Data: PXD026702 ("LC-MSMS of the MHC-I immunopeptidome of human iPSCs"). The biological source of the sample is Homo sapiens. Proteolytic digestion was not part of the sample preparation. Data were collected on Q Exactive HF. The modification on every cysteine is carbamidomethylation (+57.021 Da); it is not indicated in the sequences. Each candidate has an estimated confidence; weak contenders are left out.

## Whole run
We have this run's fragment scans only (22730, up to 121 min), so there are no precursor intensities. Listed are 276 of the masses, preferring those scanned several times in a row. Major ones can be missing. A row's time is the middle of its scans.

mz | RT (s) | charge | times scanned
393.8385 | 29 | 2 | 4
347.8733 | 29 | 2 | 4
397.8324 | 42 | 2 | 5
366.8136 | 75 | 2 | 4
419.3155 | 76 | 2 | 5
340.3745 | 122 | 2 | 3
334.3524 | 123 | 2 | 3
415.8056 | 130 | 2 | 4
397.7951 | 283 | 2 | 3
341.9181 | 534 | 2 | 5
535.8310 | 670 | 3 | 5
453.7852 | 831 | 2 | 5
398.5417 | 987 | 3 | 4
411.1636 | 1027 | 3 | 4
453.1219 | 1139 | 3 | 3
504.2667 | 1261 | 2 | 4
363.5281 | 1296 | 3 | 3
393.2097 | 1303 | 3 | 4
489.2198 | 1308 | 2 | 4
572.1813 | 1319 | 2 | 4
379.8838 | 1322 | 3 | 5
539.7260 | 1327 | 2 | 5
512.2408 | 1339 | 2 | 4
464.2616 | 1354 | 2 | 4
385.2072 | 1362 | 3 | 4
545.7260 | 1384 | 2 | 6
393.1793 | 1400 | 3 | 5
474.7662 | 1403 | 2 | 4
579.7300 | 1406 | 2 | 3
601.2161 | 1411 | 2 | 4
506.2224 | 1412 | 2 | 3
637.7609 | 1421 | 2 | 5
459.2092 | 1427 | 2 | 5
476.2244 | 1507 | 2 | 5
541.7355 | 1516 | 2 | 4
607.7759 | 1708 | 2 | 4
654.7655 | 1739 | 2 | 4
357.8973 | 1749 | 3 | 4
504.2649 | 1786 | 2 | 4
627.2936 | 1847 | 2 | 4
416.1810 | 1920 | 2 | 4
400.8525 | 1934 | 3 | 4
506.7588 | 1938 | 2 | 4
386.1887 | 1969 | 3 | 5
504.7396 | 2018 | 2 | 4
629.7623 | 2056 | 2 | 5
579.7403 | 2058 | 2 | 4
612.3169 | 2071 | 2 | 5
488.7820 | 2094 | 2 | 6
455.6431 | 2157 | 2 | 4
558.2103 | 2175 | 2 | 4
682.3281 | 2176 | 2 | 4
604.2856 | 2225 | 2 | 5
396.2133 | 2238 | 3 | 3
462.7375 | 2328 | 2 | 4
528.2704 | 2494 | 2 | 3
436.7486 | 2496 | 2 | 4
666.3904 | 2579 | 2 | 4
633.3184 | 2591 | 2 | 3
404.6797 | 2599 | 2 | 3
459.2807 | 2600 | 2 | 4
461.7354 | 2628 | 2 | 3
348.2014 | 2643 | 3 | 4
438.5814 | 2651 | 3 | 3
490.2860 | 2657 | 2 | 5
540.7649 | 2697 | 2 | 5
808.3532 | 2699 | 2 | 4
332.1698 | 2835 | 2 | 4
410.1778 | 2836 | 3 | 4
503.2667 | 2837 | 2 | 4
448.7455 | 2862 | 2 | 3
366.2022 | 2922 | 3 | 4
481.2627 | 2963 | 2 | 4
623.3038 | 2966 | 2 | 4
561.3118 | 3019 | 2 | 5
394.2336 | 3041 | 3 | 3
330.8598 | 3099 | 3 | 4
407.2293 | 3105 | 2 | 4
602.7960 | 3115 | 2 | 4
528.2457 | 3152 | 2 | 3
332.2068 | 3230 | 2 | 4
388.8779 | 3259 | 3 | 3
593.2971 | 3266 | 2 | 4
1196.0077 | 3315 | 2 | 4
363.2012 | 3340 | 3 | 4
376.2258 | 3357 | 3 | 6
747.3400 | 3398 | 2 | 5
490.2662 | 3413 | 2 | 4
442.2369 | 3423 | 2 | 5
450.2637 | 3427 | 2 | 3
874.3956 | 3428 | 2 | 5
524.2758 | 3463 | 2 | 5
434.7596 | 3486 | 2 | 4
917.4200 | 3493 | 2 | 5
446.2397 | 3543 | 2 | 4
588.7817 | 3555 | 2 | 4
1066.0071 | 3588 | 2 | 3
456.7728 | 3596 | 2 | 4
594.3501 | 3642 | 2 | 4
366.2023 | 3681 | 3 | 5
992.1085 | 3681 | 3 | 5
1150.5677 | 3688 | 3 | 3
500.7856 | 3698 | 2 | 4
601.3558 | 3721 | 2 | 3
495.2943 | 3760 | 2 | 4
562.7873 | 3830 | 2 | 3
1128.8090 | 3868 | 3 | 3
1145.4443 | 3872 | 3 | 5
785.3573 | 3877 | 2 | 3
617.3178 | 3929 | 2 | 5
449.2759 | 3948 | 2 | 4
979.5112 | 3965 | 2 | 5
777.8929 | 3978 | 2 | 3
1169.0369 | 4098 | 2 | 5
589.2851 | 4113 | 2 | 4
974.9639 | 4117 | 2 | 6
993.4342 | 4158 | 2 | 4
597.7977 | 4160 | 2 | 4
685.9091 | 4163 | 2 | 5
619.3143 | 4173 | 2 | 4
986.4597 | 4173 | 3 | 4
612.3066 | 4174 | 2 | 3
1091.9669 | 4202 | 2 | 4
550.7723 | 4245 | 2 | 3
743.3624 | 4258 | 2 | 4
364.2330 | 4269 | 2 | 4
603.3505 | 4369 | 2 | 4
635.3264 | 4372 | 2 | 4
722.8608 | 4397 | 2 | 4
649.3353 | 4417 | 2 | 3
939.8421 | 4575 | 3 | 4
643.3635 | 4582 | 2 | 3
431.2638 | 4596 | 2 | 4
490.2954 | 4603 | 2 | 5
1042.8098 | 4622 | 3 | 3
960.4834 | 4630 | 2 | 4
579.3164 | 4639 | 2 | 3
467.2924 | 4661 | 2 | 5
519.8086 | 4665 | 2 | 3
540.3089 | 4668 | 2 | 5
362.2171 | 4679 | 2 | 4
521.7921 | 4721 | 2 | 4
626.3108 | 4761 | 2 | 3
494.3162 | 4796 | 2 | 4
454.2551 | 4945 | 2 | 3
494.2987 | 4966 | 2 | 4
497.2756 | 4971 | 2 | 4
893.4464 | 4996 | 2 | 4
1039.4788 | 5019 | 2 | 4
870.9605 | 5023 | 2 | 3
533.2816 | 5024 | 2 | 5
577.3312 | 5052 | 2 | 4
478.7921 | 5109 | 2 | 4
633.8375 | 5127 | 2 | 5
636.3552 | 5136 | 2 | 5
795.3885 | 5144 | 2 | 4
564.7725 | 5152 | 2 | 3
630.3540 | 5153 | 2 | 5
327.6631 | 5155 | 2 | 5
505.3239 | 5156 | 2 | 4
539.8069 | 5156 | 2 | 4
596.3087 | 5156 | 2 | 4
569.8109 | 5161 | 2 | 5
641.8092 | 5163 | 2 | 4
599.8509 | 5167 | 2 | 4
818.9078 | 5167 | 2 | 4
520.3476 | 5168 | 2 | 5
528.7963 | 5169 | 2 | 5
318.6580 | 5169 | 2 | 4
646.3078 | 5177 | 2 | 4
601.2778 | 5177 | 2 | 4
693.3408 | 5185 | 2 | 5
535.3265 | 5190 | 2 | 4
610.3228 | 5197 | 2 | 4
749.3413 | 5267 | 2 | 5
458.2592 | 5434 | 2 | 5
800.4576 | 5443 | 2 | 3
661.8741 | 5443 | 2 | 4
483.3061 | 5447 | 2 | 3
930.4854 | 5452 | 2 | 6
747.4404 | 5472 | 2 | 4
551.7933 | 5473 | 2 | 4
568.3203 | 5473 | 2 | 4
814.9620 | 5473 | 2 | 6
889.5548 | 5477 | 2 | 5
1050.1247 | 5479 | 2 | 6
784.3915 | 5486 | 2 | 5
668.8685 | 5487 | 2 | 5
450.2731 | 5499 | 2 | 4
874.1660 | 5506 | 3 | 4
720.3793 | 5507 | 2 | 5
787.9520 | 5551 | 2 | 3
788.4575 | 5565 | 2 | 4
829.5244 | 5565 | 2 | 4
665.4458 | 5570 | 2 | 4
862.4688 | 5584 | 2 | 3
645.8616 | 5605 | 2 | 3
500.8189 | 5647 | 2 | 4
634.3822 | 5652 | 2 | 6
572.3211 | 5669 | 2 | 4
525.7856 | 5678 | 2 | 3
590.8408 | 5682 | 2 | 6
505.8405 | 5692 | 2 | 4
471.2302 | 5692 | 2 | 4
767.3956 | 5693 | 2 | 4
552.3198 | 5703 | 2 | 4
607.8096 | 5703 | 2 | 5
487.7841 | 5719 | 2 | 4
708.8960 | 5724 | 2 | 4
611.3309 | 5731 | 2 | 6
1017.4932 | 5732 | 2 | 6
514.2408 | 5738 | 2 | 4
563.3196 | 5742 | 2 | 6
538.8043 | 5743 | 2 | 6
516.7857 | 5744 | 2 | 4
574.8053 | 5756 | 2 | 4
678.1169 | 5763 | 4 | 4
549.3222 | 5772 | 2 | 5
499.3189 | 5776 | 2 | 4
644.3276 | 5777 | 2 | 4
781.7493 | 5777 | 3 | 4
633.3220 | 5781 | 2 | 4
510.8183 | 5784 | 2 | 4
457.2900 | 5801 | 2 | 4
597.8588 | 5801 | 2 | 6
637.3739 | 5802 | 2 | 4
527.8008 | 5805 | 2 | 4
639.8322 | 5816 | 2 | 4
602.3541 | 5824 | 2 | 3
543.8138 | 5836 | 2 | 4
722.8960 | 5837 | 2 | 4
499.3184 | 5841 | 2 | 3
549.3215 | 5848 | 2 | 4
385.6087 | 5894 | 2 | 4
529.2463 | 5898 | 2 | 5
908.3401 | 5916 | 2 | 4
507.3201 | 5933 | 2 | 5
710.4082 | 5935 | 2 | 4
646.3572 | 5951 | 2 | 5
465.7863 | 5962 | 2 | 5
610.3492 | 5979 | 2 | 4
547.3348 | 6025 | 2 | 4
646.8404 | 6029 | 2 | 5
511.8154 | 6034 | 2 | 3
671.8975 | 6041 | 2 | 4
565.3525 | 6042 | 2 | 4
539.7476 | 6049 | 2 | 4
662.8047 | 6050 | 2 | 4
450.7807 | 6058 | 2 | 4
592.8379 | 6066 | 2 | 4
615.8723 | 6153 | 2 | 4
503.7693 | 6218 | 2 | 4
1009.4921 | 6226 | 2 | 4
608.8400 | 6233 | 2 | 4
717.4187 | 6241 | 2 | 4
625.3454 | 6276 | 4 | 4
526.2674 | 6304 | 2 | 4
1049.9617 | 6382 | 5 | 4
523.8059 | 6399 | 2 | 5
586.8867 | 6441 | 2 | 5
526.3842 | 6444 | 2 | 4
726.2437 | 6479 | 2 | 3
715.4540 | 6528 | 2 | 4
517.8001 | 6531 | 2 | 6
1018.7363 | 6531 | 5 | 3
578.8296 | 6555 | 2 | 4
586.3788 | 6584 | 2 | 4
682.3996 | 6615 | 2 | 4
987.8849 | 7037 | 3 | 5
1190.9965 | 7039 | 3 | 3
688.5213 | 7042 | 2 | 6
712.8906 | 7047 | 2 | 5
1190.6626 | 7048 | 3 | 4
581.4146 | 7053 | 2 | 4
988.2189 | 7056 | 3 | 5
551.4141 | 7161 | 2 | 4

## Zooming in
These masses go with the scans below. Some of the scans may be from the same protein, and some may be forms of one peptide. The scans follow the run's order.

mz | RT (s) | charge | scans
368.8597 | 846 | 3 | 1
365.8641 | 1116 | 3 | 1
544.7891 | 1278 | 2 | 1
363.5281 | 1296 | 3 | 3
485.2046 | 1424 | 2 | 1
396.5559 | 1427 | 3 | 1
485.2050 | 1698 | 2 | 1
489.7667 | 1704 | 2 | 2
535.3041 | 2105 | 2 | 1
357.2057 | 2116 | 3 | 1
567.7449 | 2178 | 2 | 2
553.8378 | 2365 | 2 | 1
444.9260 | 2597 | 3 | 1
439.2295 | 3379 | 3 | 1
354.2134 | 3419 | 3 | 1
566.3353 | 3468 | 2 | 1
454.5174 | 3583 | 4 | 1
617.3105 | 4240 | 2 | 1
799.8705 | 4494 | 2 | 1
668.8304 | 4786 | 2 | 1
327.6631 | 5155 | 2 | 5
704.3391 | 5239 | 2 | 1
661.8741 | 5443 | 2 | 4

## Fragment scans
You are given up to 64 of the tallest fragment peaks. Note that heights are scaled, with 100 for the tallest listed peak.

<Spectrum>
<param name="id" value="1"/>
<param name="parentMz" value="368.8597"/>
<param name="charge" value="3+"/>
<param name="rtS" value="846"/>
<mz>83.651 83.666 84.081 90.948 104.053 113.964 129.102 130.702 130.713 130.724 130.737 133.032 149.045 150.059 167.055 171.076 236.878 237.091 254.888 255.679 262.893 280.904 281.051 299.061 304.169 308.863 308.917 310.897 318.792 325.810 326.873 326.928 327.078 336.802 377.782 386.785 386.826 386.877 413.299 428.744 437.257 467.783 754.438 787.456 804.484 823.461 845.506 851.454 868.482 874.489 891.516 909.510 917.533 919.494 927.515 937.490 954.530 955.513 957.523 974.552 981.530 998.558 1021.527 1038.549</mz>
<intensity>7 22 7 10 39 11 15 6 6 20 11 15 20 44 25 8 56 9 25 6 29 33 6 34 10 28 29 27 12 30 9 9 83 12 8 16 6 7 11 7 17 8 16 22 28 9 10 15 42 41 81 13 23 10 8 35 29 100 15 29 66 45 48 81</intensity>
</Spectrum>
Peptide: RKKPPM(+15.99)NSM
Confidence in the match: secure
Ion assignments: 84.08 imm(K-NH3), 104.05 imm(M), 150.06 y1, 237.09 y2, 255.68 b4²⁺, 413.30 b3, 754.44 b6, 804.48 b7-CH4SO, 851.45 b7-NH3, 868.48 b7, 891.52 b8-CH4SO, 927.52 a8, 955.51 b8

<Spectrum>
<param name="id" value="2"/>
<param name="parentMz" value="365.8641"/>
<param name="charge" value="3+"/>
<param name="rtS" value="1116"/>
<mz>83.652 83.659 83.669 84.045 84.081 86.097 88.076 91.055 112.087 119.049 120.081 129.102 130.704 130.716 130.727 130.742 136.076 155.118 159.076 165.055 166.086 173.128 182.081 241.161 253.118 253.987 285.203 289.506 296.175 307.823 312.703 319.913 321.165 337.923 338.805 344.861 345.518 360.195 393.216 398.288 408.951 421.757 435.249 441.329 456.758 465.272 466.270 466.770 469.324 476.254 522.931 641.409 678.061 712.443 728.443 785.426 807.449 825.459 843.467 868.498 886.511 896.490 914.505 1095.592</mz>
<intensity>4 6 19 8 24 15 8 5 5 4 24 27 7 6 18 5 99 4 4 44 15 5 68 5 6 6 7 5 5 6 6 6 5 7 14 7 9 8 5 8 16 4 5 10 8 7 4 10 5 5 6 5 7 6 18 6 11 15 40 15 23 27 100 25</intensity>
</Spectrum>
Peptide: RKIKDSDAY
Confidence in the match: secure
Ion assignments: 84.08 imm(K-NH3), 86.10 imm(L/I), 112.09 imm(R-NH3), 136.08 imm(Y), 182.08 y1, 253.12 y2, 285.20 b2, 398.29 b3, 641.41 b5, 728.44 b6, 825.46 b7-H2O, 843.47 b7, 886.51 a8, 896.49 b8-H2O, 914.51 b8

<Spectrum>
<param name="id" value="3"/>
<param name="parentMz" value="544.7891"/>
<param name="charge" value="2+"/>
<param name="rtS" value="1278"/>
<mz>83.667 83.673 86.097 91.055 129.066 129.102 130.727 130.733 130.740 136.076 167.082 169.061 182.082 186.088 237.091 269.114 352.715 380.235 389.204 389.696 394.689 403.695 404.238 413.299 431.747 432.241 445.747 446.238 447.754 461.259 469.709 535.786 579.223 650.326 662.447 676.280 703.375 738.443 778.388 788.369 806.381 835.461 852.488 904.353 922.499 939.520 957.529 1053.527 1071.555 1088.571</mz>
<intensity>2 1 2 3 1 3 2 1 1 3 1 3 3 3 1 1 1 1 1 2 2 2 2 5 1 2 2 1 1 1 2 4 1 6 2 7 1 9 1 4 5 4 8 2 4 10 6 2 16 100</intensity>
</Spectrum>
Relative to scan 1, the neutral mass is about 15.99 Da lighter. The peaks in common include that scan's b3 and y2. Shifted by that mass: scan 1's b6 to 738.44, b7 to 852.49, b8 to 939.52.
Peptide: RKKPPMNSM
Confidence in the match: secure
Ion assignments: 237.09 y2, 413.30 b3, 461.26 b8-H2O²⁺, 535.79 precursor-H2O²⁺, 579.22 y5, 676.28 y6, 738.44 b6, 835.46 b7-NH3, 852.49 b7, 922.50 b8-NH3, 939.52 b8, 1088.57 precursor

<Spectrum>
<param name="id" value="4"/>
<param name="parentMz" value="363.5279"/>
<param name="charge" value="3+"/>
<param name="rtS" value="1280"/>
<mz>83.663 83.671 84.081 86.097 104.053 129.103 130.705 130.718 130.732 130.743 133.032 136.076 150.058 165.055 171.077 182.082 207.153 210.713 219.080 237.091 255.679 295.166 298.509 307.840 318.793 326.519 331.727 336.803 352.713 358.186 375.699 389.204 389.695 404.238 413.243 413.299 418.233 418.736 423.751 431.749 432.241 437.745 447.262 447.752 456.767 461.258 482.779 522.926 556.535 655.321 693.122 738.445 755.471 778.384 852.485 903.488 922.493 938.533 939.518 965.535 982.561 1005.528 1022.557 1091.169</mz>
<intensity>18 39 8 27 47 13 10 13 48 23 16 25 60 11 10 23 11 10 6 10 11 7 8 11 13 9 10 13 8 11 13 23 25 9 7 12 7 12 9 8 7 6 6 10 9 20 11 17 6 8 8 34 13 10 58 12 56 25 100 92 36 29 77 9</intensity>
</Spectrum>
The same neutral mass as scan 3, in a different charge state and at about the same time. The peaks in common include scan 3's b3, b6, b7, b8 and y2.
Peptide: RKKPPMNSM
Confidence in the match: secure
Ion assignments: 84.08 imm(K-NH3), 104.05 imm(M), 150.06 y1, 207.15 b3²⁺, 219.08 y2-H2O, 237.09 y2, 255.68 b4²⁺, 413.30 b3, 418.23 b7-NH3²⁺, 461.26 b8-H2O²⁺, 738.45 b6, 852.49 b7, 922.49 b8-NH3, 939.52 b8

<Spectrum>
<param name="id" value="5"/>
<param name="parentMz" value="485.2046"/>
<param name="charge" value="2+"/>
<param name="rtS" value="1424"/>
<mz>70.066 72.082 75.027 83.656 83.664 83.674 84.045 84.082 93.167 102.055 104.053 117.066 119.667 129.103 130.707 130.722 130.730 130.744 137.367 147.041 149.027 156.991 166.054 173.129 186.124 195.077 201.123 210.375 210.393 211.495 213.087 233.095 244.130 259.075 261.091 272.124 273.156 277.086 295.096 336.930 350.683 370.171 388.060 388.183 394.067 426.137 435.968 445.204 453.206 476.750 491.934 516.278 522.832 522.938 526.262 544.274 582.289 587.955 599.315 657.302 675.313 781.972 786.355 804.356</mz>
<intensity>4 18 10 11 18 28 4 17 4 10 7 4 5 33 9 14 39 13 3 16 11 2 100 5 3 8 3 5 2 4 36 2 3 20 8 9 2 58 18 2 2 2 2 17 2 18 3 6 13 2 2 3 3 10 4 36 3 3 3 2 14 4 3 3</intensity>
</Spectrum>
Peptide: SGKDGVMEM(+15.99)
Confidence in the match: secure
Ion assignments: 72.08 imm(V), 84.05 imm(E-H2O), 84.08 imm(K-NH3), 102.06 imm(E), 104.05 imm(M), 117.07 a2, 166.05 y1, 186.12 internal GK, 233.10 internal ME-CO, 244.13 internal KD, 261.09 internal ME, 272.12 internal DGV, 273.16 b3, 277.09 y2-H2O, 295.10 y2, 370.17 b4-H2O, 388.18 b4, 426.14 y3, 445.20 b5, 453.21 precursor-CH4SO²⁺, 516.28 a6, 526.26 b6-H2O, 544.27 b6, 657.30 b7-H2O, 675.31 b7, 804.36 b8

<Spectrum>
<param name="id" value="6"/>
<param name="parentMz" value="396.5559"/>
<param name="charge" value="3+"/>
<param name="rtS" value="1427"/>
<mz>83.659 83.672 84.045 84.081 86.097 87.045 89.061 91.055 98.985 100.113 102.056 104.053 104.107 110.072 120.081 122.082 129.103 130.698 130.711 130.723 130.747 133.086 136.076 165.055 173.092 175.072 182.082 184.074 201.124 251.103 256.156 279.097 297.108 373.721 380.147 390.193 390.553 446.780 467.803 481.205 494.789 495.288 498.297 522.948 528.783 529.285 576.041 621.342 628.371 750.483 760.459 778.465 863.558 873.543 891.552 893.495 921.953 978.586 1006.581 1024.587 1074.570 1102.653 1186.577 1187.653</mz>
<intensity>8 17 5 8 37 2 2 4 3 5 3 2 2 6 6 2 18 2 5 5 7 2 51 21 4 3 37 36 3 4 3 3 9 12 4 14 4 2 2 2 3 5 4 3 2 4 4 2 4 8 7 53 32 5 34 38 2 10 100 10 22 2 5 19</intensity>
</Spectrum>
Peptide: IKRKDHIDY
Confidence in the match: secure
Ion assignments: 84.08 imm(K-NH3), 86.10 imm(L/I), 110.07 imm(H), 136.08 imm(Y), 182.08 y1, 279.10 y2-H2O, 297.11 y2, 390.55 precursor-H2O³⁺, 481.21 internal DHID, 494.79 b8-H2O²⁺, 528.78 y8-H2O²⁺, 760.46 b6-H2O, 778.47 b6, 863.56 a7, 873.54 b7-H2O, 891.55 b7, 978.59 a8, 1006.58 b8, 1074.57 y8, 1187.65 precursor

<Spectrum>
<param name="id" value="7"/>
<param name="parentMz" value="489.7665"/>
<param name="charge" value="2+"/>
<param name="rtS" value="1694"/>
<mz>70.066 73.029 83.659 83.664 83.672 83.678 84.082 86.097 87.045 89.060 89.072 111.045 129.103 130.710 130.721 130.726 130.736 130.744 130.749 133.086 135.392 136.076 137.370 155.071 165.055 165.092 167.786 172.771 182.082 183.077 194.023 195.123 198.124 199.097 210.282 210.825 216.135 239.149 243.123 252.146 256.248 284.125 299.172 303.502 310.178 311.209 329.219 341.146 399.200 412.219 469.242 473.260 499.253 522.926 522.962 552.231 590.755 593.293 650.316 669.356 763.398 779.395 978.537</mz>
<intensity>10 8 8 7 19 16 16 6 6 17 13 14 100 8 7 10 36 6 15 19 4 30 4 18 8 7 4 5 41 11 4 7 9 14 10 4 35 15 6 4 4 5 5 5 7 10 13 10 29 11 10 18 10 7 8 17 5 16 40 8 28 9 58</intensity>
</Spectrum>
Peptide: SKLGPGEKY
Confidence in the match: secure
Ion assignments: 70.07 imm(P), 84.08 imm(K-NH3), 86.10 imm(L/I), 136.08 imm(Y), 182.08 y1, 198.12 b2-H2O, 216.14 b2, 284.13 internal PGE, 310.18 y2, 311.21 b3-H2O, 329.22 b3, 341.15 internal GPGE, 412.22 internal PGEK, 593.29 y5, 650.32 y6, 669.36 b7, 763.40 y7

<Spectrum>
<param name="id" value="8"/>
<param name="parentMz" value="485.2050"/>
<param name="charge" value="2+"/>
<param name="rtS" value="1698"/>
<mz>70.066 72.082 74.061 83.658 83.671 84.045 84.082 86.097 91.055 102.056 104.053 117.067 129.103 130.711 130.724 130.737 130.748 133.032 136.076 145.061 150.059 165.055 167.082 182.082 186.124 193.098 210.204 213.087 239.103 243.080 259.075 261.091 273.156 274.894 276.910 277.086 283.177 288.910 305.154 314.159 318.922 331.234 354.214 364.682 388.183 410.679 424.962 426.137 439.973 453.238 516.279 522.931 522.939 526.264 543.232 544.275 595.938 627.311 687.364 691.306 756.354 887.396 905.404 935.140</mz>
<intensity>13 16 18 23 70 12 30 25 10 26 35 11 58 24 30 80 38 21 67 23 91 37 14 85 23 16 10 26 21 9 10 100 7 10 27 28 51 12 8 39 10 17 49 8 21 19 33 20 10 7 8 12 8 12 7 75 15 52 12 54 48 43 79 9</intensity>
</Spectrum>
The same precursor as scan 5, but 5 min later. A modification may sit on another residue here, which would move the fragments between the two sites. Recurring here: that scan's b3, b4, b6 and y3.
Peptide: SGKDGVM(+15.99)EM
Confidence in the match: secure
Ion assignments: 72.08 imm(V), 84.05 imm(E-H2O), 84.08 imm(K-NH3), 102.06 imm(E), 104.05 imm(M), 117.07 a2, 145.06 b2, 150.06 y1, 261.09 y2-H2O, 273.16 b3, 388.18 b4, 410.68 b8²⁺, 426.14 y3, 516.28 a6, 526.26 b6-H2O, 544.28 b6, 627.31 b7-CH4SO, 691.31 b7, 756.35 b8-CH4SO

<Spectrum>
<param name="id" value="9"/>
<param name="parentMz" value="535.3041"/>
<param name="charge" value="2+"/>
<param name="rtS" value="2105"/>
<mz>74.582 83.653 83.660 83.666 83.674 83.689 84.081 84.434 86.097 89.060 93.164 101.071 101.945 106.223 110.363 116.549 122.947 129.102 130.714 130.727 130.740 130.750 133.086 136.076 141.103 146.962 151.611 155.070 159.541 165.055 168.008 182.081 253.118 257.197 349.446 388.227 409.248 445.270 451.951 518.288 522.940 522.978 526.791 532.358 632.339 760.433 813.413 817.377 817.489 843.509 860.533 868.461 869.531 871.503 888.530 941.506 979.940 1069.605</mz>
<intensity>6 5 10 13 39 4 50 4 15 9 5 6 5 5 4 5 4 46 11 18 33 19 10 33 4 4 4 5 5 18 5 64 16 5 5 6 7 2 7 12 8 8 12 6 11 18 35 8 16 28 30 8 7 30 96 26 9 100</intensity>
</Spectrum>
Peptide: KKFKGDLAY
Confidence in the match: secure
Ion assignments: 84.08 imm(K-NH3), 86.10 imm(L/I), 136.08 imm(Y), 182.08 y1, 253.12 y2, 257.20 b2, 409.25 b7²⁺, 526.79 precursor-NH3²⁺, 532.36 b4, 813.41 y7, 817.49 b7, 860.53 a8, 871.50 b8-NH3, 888.53 b8, 941.51 y8, 1069.61 precursor

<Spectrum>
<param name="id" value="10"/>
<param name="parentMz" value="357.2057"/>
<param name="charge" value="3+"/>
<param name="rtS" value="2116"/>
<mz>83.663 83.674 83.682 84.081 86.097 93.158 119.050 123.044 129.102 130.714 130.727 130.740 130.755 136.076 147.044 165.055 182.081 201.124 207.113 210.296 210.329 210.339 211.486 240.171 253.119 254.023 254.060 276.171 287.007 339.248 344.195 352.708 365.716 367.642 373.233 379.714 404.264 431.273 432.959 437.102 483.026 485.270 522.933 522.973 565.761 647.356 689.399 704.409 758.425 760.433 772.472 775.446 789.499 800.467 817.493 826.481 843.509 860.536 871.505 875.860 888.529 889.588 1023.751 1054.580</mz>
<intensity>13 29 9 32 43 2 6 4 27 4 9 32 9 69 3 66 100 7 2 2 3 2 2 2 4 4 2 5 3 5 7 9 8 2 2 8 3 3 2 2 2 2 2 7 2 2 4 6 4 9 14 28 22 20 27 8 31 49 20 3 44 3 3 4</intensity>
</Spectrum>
Same neutral mass as scan 9, at another charge and at about the same time. Shared peaks include scan 9's b7, b8, y1 and y2.
Peptide: KKFKGDLAY
Confidence in the match: secure
Ion assignments: 84.08 imm(K-NH3), 86.10 imm(L/I), 129.10 b2²⁺, 136.08 imm(Y), 182.08 y1, 240.17 b2-NH3, 253.12 y2, 276.17 internal KF, 344.20 b6-NH3²⁺, 352.71 b6²⁺, 404.26 b3, 704.41 b6, 789.50 a7, 800.47 b7-NH3, 817.49 b7, 860.54 a8, 871.51 b8-NH3, 888.53 b8

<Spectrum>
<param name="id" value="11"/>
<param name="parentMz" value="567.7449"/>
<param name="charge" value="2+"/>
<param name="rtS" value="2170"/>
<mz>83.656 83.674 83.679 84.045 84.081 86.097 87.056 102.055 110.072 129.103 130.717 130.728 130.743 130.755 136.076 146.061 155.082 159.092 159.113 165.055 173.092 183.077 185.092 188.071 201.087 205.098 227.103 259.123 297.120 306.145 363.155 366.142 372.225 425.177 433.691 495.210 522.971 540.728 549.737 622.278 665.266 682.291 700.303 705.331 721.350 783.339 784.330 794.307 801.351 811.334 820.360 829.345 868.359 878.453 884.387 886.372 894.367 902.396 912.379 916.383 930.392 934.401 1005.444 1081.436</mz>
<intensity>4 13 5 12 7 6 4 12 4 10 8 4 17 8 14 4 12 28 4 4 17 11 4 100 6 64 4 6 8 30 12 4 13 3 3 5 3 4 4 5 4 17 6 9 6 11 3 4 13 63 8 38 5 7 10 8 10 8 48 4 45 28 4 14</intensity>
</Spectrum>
Peptide: EANDRNETW
Confidence in the match: secure
Ion assignments: 84.05 imm(E-H2O), 87.06 imm(N), 102.06 a1, 159.09 imm(W), 173.09 a2, 183.08 b2-H2O, 201.09 b2, 205.10 y1, 297.12 b3-H2O, 306.15 y2, 682.29 b6-H2O, 700.30 b6, 705.33 y5, 801.35 a7, 811.33 b7-H2O, 820.36 y6, 829.35 b7, 902.40 a8, 912.38 b8-H2O, 930.39 b8, 934.40 y7, 1005.44 y8

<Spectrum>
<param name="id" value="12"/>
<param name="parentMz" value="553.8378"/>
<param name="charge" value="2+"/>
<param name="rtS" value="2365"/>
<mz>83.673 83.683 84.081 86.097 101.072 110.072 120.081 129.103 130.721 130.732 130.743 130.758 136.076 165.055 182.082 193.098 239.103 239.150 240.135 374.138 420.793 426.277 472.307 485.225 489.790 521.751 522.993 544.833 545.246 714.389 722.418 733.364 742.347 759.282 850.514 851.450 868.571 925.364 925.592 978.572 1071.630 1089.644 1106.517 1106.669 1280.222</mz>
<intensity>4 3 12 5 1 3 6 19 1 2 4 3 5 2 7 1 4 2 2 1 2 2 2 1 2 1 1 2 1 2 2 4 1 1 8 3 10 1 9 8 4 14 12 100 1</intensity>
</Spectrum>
Peptide: KQKRITLGY
Confidence in the match: secure
Ion assignments: 84.08 imm(K-NH3), 86.10 imm(L/I), 101.07 imm(Q), 136.08 imm(Y), 182.08 y1, 239.10 y2, 239.15 b2-H2O, 240.14 b2-NH3, 426.28 b7-NH3²⁺, 489.79 y8²⁺, 544.83 precursor-H2O²⁺, 722.42 y6, 850.51 y7, 868.57 b7, 925.59 b8, 978.57 y8, 1106.67 precursor

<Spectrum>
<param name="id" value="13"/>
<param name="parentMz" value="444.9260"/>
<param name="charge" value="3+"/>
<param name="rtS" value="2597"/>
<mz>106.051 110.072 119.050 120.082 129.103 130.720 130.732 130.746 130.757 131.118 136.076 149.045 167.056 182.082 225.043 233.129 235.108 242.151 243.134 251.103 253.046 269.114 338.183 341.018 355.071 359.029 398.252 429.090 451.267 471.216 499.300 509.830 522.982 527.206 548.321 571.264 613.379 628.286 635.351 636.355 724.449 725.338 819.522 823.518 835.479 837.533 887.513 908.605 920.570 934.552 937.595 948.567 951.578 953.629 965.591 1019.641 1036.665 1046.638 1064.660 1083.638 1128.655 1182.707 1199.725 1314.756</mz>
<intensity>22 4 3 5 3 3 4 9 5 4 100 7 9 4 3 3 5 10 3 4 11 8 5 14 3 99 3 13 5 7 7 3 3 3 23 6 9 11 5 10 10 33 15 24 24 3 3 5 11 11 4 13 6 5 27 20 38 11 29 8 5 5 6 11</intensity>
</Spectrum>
Peptide: IQRTPKIQVYS
Confidence in the match: secure
Ion assignments: 106.05 y1, 136.08 imm(Y), 242.15 b2, 251.10 y2-H2O, 269.11 y2, 398.25 b3, 499.30 b4, 724.45 b6, 819.52 b7-H2O, 837.53 b7, 937.60 a8, 948.57 b8-NH3, 965.59 b8, 1036.67 a9, 1064.66 b9

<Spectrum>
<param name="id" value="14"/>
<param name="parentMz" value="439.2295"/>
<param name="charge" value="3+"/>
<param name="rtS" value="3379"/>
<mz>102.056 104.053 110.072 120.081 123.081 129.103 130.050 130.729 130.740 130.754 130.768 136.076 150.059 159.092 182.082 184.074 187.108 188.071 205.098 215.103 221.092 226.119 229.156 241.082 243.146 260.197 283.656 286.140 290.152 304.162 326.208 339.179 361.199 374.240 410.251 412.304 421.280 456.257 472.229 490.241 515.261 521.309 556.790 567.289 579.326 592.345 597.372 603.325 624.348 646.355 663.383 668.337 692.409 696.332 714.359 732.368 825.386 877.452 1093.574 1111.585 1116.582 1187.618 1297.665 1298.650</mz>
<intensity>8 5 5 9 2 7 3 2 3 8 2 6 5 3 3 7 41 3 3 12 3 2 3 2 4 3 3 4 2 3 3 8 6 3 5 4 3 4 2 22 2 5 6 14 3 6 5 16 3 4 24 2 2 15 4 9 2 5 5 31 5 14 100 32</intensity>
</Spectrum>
Peptide: QARVEELERW
Confidence in the match: secure
Ion assignments: 102.06 imm(E), 159.09 imm(W), 205.10 y1, 283.66 b5-H2O²⁺, 339.18 b3-NH3, 361.20 y2, 456.26 internal ARVE, 472.23 y3-H2O, 490.24 y3, 567.29 b5-NH3, 603.33 y4, 696.33 b6-NH3, 714.36 y5-H2O, 732.37 y5, 1093.57 b9-H2O, 1111.59 b9, 1116.58 y8, 1187.62 y9

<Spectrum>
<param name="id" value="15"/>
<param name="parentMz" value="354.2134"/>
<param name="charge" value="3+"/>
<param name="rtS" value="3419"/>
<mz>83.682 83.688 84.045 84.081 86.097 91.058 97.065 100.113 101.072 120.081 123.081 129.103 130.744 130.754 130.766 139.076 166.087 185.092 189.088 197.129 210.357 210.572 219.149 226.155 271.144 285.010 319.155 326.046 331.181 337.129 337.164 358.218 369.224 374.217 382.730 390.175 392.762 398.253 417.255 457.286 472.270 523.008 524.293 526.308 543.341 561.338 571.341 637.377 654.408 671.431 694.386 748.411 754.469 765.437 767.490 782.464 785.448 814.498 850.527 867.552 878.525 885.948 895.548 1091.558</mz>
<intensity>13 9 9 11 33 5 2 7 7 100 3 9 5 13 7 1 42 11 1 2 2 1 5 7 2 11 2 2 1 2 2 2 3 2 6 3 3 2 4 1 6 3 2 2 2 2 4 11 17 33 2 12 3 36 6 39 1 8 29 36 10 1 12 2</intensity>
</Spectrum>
Peptide: KQRLQQLF
Confidence in the match: probable
Ion assignments: 84.05 imm(Q-NH3), 84.08 imm(K-NH3), 86.10 imm(L/I), 101.07 imm(Q), 120.08 imm(F), 166.09 y1, 382.73 b6-H2O²⁺, 398.25 internal QRL, 526.31 internal QRLQ, 637.38 b5-NH3, 654.41 b5, 754.47 a6, 765.44 b6-NH3, 782.46 b6, 867.55 a7, 878.53 b7-NH3, 895.55 b7

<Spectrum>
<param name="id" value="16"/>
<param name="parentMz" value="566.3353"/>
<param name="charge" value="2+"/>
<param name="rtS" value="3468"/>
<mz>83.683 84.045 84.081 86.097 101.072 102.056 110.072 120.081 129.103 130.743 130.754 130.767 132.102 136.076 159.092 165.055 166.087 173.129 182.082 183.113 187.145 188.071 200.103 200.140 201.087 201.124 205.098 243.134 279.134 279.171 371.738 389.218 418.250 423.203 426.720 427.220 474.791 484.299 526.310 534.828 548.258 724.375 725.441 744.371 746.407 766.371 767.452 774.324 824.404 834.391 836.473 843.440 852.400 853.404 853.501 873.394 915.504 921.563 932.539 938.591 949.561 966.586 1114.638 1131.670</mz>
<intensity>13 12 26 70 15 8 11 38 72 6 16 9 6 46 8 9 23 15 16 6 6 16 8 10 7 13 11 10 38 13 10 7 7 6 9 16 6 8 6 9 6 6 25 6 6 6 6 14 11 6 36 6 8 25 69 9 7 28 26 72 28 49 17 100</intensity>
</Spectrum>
Compared with scan 15, the neutral mass is about 71.04 Da heavier. Recurring here: scan 15's y1. Moved by the same mass: scan 15's b5 to 725.44 (b6 here), b6 to 853.50 (b7 here), b7 to 966.59 (b8 here).
Peptide: AKQRLQQLF
Confidence in the match: secure
Ion assignments: 84.05 imm(Q-NH3), 84.08 imm(K-NH3), 86.10 imm(L/I), 101.07 imm(Q), 120.08 imm(F), 166.09 y1, 183.11 b2-NH3, 200.14 b2, 279.17 y2, 389.22 y3-H2O, 418.25 b7-H2O²⁺, 474.79 b8-H2O²⁺, 484.30 b4, 526.31 internal QRLQ, 725.44 b6, 836.47 b7-NH3, 853.50 b7, 915.50 y7-NH3, 932.54 y7, 938.59 a8, 949.56 b8-NH3, 966.59 b8, 1131.67 precursor

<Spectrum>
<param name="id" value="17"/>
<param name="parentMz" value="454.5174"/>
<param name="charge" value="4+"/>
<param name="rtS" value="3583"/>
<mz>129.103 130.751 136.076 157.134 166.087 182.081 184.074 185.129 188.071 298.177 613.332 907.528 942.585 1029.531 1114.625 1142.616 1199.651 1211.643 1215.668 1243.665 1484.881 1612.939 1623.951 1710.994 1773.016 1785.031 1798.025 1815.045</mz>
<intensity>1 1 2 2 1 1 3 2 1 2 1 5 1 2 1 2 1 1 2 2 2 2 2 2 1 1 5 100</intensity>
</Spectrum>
Peptide: SSRWSLRAAGRLVSIR
Confidence in the match: uncertain
Ion assignments: 942.59 y9, 1211.64 b11-NH3, 1484.88 y13, 1623.95 y14-NH3, 1710.99 y15-NH3, 1815.05 precursor

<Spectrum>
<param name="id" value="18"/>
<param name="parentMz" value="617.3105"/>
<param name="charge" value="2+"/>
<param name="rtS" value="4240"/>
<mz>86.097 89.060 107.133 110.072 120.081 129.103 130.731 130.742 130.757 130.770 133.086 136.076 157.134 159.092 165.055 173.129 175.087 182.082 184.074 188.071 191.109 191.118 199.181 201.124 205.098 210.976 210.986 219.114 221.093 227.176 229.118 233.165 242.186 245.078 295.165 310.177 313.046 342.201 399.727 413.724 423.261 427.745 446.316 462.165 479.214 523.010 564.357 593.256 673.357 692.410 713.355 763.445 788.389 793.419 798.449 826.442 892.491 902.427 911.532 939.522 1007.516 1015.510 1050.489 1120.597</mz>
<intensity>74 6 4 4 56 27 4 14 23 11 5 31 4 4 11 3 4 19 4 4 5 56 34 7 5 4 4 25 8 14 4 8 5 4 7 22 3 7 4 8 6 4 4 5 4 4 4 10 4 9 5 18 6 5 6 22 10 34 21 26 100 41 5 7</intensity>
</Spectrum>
Peptide: AFLNDSYLKY
Confidence in the match: secure
Ion assignments: 86.10 imm(L/I), 120.08 imm(F), 136.08 imm(Y), 182.08 y1, 191.12 a2, 219.11 b2, 242.19 internal LK, 310.18 y2, 423.26 y3, 479.21 internal DSYL, 673.36 y5, 788.39 y6, 902.43 y7, 1015.51 y8
Probably co-isolated: LLDEAQRLLY, charge 2, m/z 617.34; its peaks: 227.18 b2, 295.17 y2, 342.20 b3, 692.41 y5, 763.45 y6, 826.44 b7, 892.49 y7, 939.52 b8, 1007.52 y8, 1120.60 y9

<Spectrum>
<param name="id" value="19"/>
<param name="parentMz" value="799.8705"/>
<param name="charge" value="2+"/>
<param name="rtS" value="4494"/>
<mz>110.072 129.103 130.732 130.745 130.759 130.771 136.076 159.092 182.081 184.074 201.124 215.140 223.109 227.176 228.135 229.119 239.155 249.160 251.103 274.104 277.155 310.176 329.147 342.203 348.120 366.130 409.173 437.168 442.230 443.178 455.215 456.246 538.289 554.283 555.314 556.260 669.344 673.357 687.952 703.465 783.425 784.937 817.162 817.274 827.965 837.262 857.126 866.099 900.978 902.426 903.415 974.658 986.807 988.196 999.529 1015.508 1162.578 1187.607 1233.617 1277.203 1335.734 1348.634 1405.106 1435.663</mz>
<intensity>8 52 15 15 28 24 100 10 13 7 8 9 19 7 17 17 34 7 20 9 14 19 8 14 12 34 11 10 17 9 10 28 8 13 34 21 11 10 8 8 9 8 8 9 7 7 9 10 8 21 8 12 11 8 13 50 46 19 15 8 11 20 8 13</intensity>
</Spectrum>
Relative to scan 18, this peptide measures about 365.12 Da heavier. The peaks in common include scan 18's y1, y2, y5, y7 and y8.
Peptide: YSDAFLNDSYLKY
Confidence in the match: secure
Ion assignments: 136.08 imm(Y), 182.08 y1, 223.11 a2, 251.10 b2, 274.10 internal SDA, 310.18 y2, 348.12 b3-H2O, 366.13 b3, 409.17 a4, 437.17 b4, 673.36 y5, 902.43 y7, 1015.51 y8, 1162.58 y9, 1233.62 y10, 1348.63 y11, 1435.66 y12

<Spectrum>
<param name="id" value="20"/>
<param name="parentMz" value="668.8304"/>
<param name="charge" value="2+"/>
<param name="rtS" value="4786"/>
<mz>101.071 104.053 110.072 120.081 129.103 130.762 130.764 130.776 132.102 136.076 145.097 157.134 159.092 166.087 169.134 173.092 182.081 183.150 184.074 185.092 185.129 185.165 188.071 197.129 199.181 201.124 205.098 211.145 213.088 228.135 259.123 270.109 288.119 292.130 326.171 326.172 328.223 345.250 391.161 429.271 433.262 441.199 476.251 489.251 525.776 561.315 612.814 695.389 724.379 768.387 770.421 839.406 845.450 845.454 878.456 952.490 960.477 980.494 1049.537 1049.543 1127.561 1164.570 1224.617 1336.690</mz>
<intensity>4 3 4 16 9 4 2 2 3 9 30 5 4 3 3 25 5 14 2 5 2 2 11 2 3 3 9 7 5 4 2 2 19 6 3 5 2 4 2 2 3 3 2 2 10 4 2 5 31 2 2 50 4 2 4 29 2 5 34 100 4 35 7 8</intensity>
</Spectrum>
Peptide: TADPLDYRLSW
Confidence in the match: secure
Ion assignments: 136.08 imm(Y), 145.10 a2, 159.09 imm(W), 173.09 b2, 183.15 internal PL-CO, 185.09 internal DP-CO, 201.12 internal LS, 205.10 y1, 211.15 internal PL, 213.09 internal DP, 270.11 b3-H2O, 288.12 b3, 292.13 y2, 326.17 internal DPL, 441.20 internal DPLD, 561.32 y4, 724.38 y5, 839.41 y6, 952.49 y7, 1049.54 y8, 1164.57 y9

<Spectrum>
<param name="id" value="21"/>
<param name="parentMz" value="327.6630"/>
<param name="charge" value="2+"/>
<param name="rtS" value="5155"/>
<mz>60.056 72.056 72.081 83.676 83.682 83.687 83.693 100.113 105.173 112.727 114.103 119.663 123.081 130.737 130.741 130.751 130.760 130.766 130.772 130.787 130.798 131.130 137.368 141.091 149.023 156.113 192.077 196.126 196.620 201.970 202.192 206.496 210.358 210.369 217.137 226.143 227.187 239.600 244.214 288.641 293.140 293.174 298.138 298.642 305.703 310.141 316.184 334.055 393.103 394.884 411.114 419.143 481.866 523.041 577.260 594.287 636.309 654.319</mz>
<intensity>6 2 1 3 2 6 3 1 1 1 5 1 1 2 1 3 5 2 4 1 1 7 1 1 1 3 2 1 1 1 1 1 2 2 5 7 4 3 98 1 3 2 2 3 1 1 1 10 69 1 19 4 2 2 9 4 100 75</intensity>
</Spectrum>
Peptide: unknown

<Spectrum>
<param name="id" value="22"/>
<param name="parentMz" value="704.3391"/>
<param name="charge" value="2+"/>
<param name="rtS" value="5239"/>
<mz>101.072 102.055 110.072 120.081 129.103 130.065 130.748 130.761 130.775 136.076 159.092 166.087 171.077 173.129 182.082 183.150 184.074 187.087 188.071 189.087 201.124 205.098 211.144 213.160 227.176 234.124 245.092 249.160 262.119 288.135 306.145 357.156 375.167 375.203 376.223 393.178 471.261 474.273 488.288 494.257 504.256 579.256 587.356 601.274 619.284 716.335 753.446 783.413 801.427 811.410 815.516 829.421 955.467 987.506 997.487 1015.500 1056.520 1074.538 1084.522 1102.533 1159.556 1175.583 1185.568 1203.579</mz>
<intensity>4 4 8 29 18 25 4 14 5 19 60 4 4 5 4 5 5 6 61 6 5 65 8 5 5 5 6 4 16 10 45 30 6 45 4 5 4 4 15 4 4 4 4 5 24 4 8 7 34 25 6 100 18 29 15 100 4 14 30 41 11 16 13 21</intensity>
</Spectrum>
Peptide: EAFRDPIWSTW
Confidence in the match: secure
Ion assignments: 102.06 a1, 120.08 imm(F), 159.09 imm(W), 171.08 internal ST-H2O, 183.15 internal PI-CO, 187.09 y1-H2O, 189.09 internal ST, 205.10 y1, 211.14 internal PI, 288.14 y2-H2O, 306.15 y2, 375.17 y3-H2O, 393.18 y3, 504.26 b4, 579.26 y4, 601.27 b5-H2O, 619.28 b5, 716.34 b6, 801.43 a7, 811.41 b7-H2O, 829.42 b7, 987.51 a8, 997.49 b8-H2O, 1015.50 b8, 1074.54 a9, 1084.52 b9-H2O, 1102.53 b9, 1175.58 a10, 1185.57 b10-H2O, 1203.58 b10

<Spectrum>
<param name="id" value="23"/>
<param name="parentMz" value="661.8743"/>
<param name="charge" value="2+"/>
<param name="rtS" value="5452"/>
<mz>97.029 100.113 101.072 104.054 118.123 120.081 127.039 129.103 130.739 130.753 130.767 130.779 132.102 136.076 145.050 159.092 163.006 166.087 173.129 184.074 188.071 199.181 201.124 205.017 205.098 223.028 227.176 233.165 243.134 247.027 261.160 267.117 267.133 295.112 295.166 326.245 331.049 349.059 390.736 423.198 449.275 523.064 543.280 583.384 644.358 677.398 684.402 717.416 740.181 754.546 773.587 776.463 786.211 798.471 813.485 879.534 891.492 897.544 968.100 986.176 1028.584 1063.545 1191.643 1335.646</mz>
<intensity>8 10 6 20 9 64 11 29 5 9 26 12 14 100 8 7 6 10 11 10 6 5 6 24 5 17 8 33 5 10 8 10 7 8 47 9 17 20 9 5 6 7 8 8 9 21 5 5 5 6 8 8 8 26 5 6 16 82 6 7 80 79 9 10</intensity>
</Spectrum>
Peptide: KLIDLSQVMYL
Confidence in the match: secure
Ion assignments: 101.07 imm(Q), 104.05 imm(M), 132.10 y1, 136.08 imm(Y), 173.13 internal LS-CO, 199.18 internal LI-CO, 201.12 internal LS, 227.18 internal LI, 267.12 internal MY-CO, 295.11 internal MY, 295.17 y2, 390.74 b7-H2O²⁺, 449.28 b8²⁺, 583.38 b5, 798.47 b7, 879.53 b8-H2O, 897.54 b8, 1028.58 b9, 1063.55 y9-H2O, 1191.64 b10

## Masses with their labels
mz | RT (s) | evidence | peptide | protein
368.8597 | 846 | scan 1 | RKKPPM(+15.99)NSM | EWSR1
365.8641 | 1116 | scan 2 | RKIKDSDAY | URGCP
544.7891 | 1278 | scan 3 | RKKPPMNSM | EWSR1
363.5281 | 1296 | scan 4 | RKKPPMNSM | EWSR1
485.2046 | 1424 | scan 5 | SGKDGVMEM(+15.99) | SLC2A3
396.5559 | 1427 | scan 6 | IKRKDHIDY | ZNF451
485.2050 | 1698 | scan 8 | SGKDGVM(+15.99)EM | SLC2A3
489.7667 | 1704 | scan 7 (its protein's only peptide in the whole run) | SKLGPGEKY | RCAN1 (or a close relative) (rests on one peptide)
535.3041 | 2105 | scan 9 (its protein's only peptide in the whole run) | KKFKGDLAY | C8orf76 (or a close relative) (rests on one peptide)
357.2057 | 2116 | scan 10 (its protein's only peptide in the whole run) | KKFKGDLAY | C8orf76 (or a close relative) (rests on one peptide)
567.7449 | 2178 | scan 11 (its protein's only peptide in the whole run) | EANDRNETW | APOBEC3C (rests on one peptide)
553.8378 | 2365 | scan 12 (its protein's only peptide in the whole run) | KQKRITLGY | POU5F1 (or a close relative) (rests on one peptide)
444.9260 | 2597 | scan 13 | IQRTPKIQVYS | B2M
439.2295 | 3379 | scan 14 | QARVEELERW | DCTN3
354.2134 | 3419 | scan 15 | KQRLQQLF | TOMM7
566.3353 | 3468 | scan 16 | AKQRLQQLF | TOMM7
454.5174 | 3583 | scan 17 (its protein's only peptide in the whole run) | SSRWSLRAAGRLVSIR (uncertain) | TDRP, if the peptide is right (rests on one peptide)
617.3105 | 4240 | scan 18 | AFLNDSYLKY | STAG1 (or a close relative)
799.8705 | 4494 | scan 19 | YSDAFLNDSYLKY | STAG1 (or a close relative)
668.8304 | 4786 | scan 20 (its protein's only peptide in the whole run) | TADPLDYRLSW | NUP98 (rests on one peptide)
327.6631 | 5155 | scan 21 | unlabelled | -
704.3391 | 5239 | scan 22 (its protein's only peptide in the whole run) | EAFRDPIWSTW | MYORG (rests on one peptide)
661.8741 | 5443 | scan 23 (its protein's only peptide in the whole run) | KLIDLSQVMYL | MACC1 (rests on one peptide)

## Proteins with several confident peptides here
- Scans 15 and 16: 2 peptides of Mitochondrial import receptor subunit TOM7 homolog (TOMM7, Q9P0U1). These scans cover residues 8-16 of its 55 residues.
- Scans 18 and 19: 2 peptides of Cohesin subunit SA-1 (STAG1, Q8WVM7). These scans cover residues 322-334 of its 1258 residues. Each could also come from a close relative.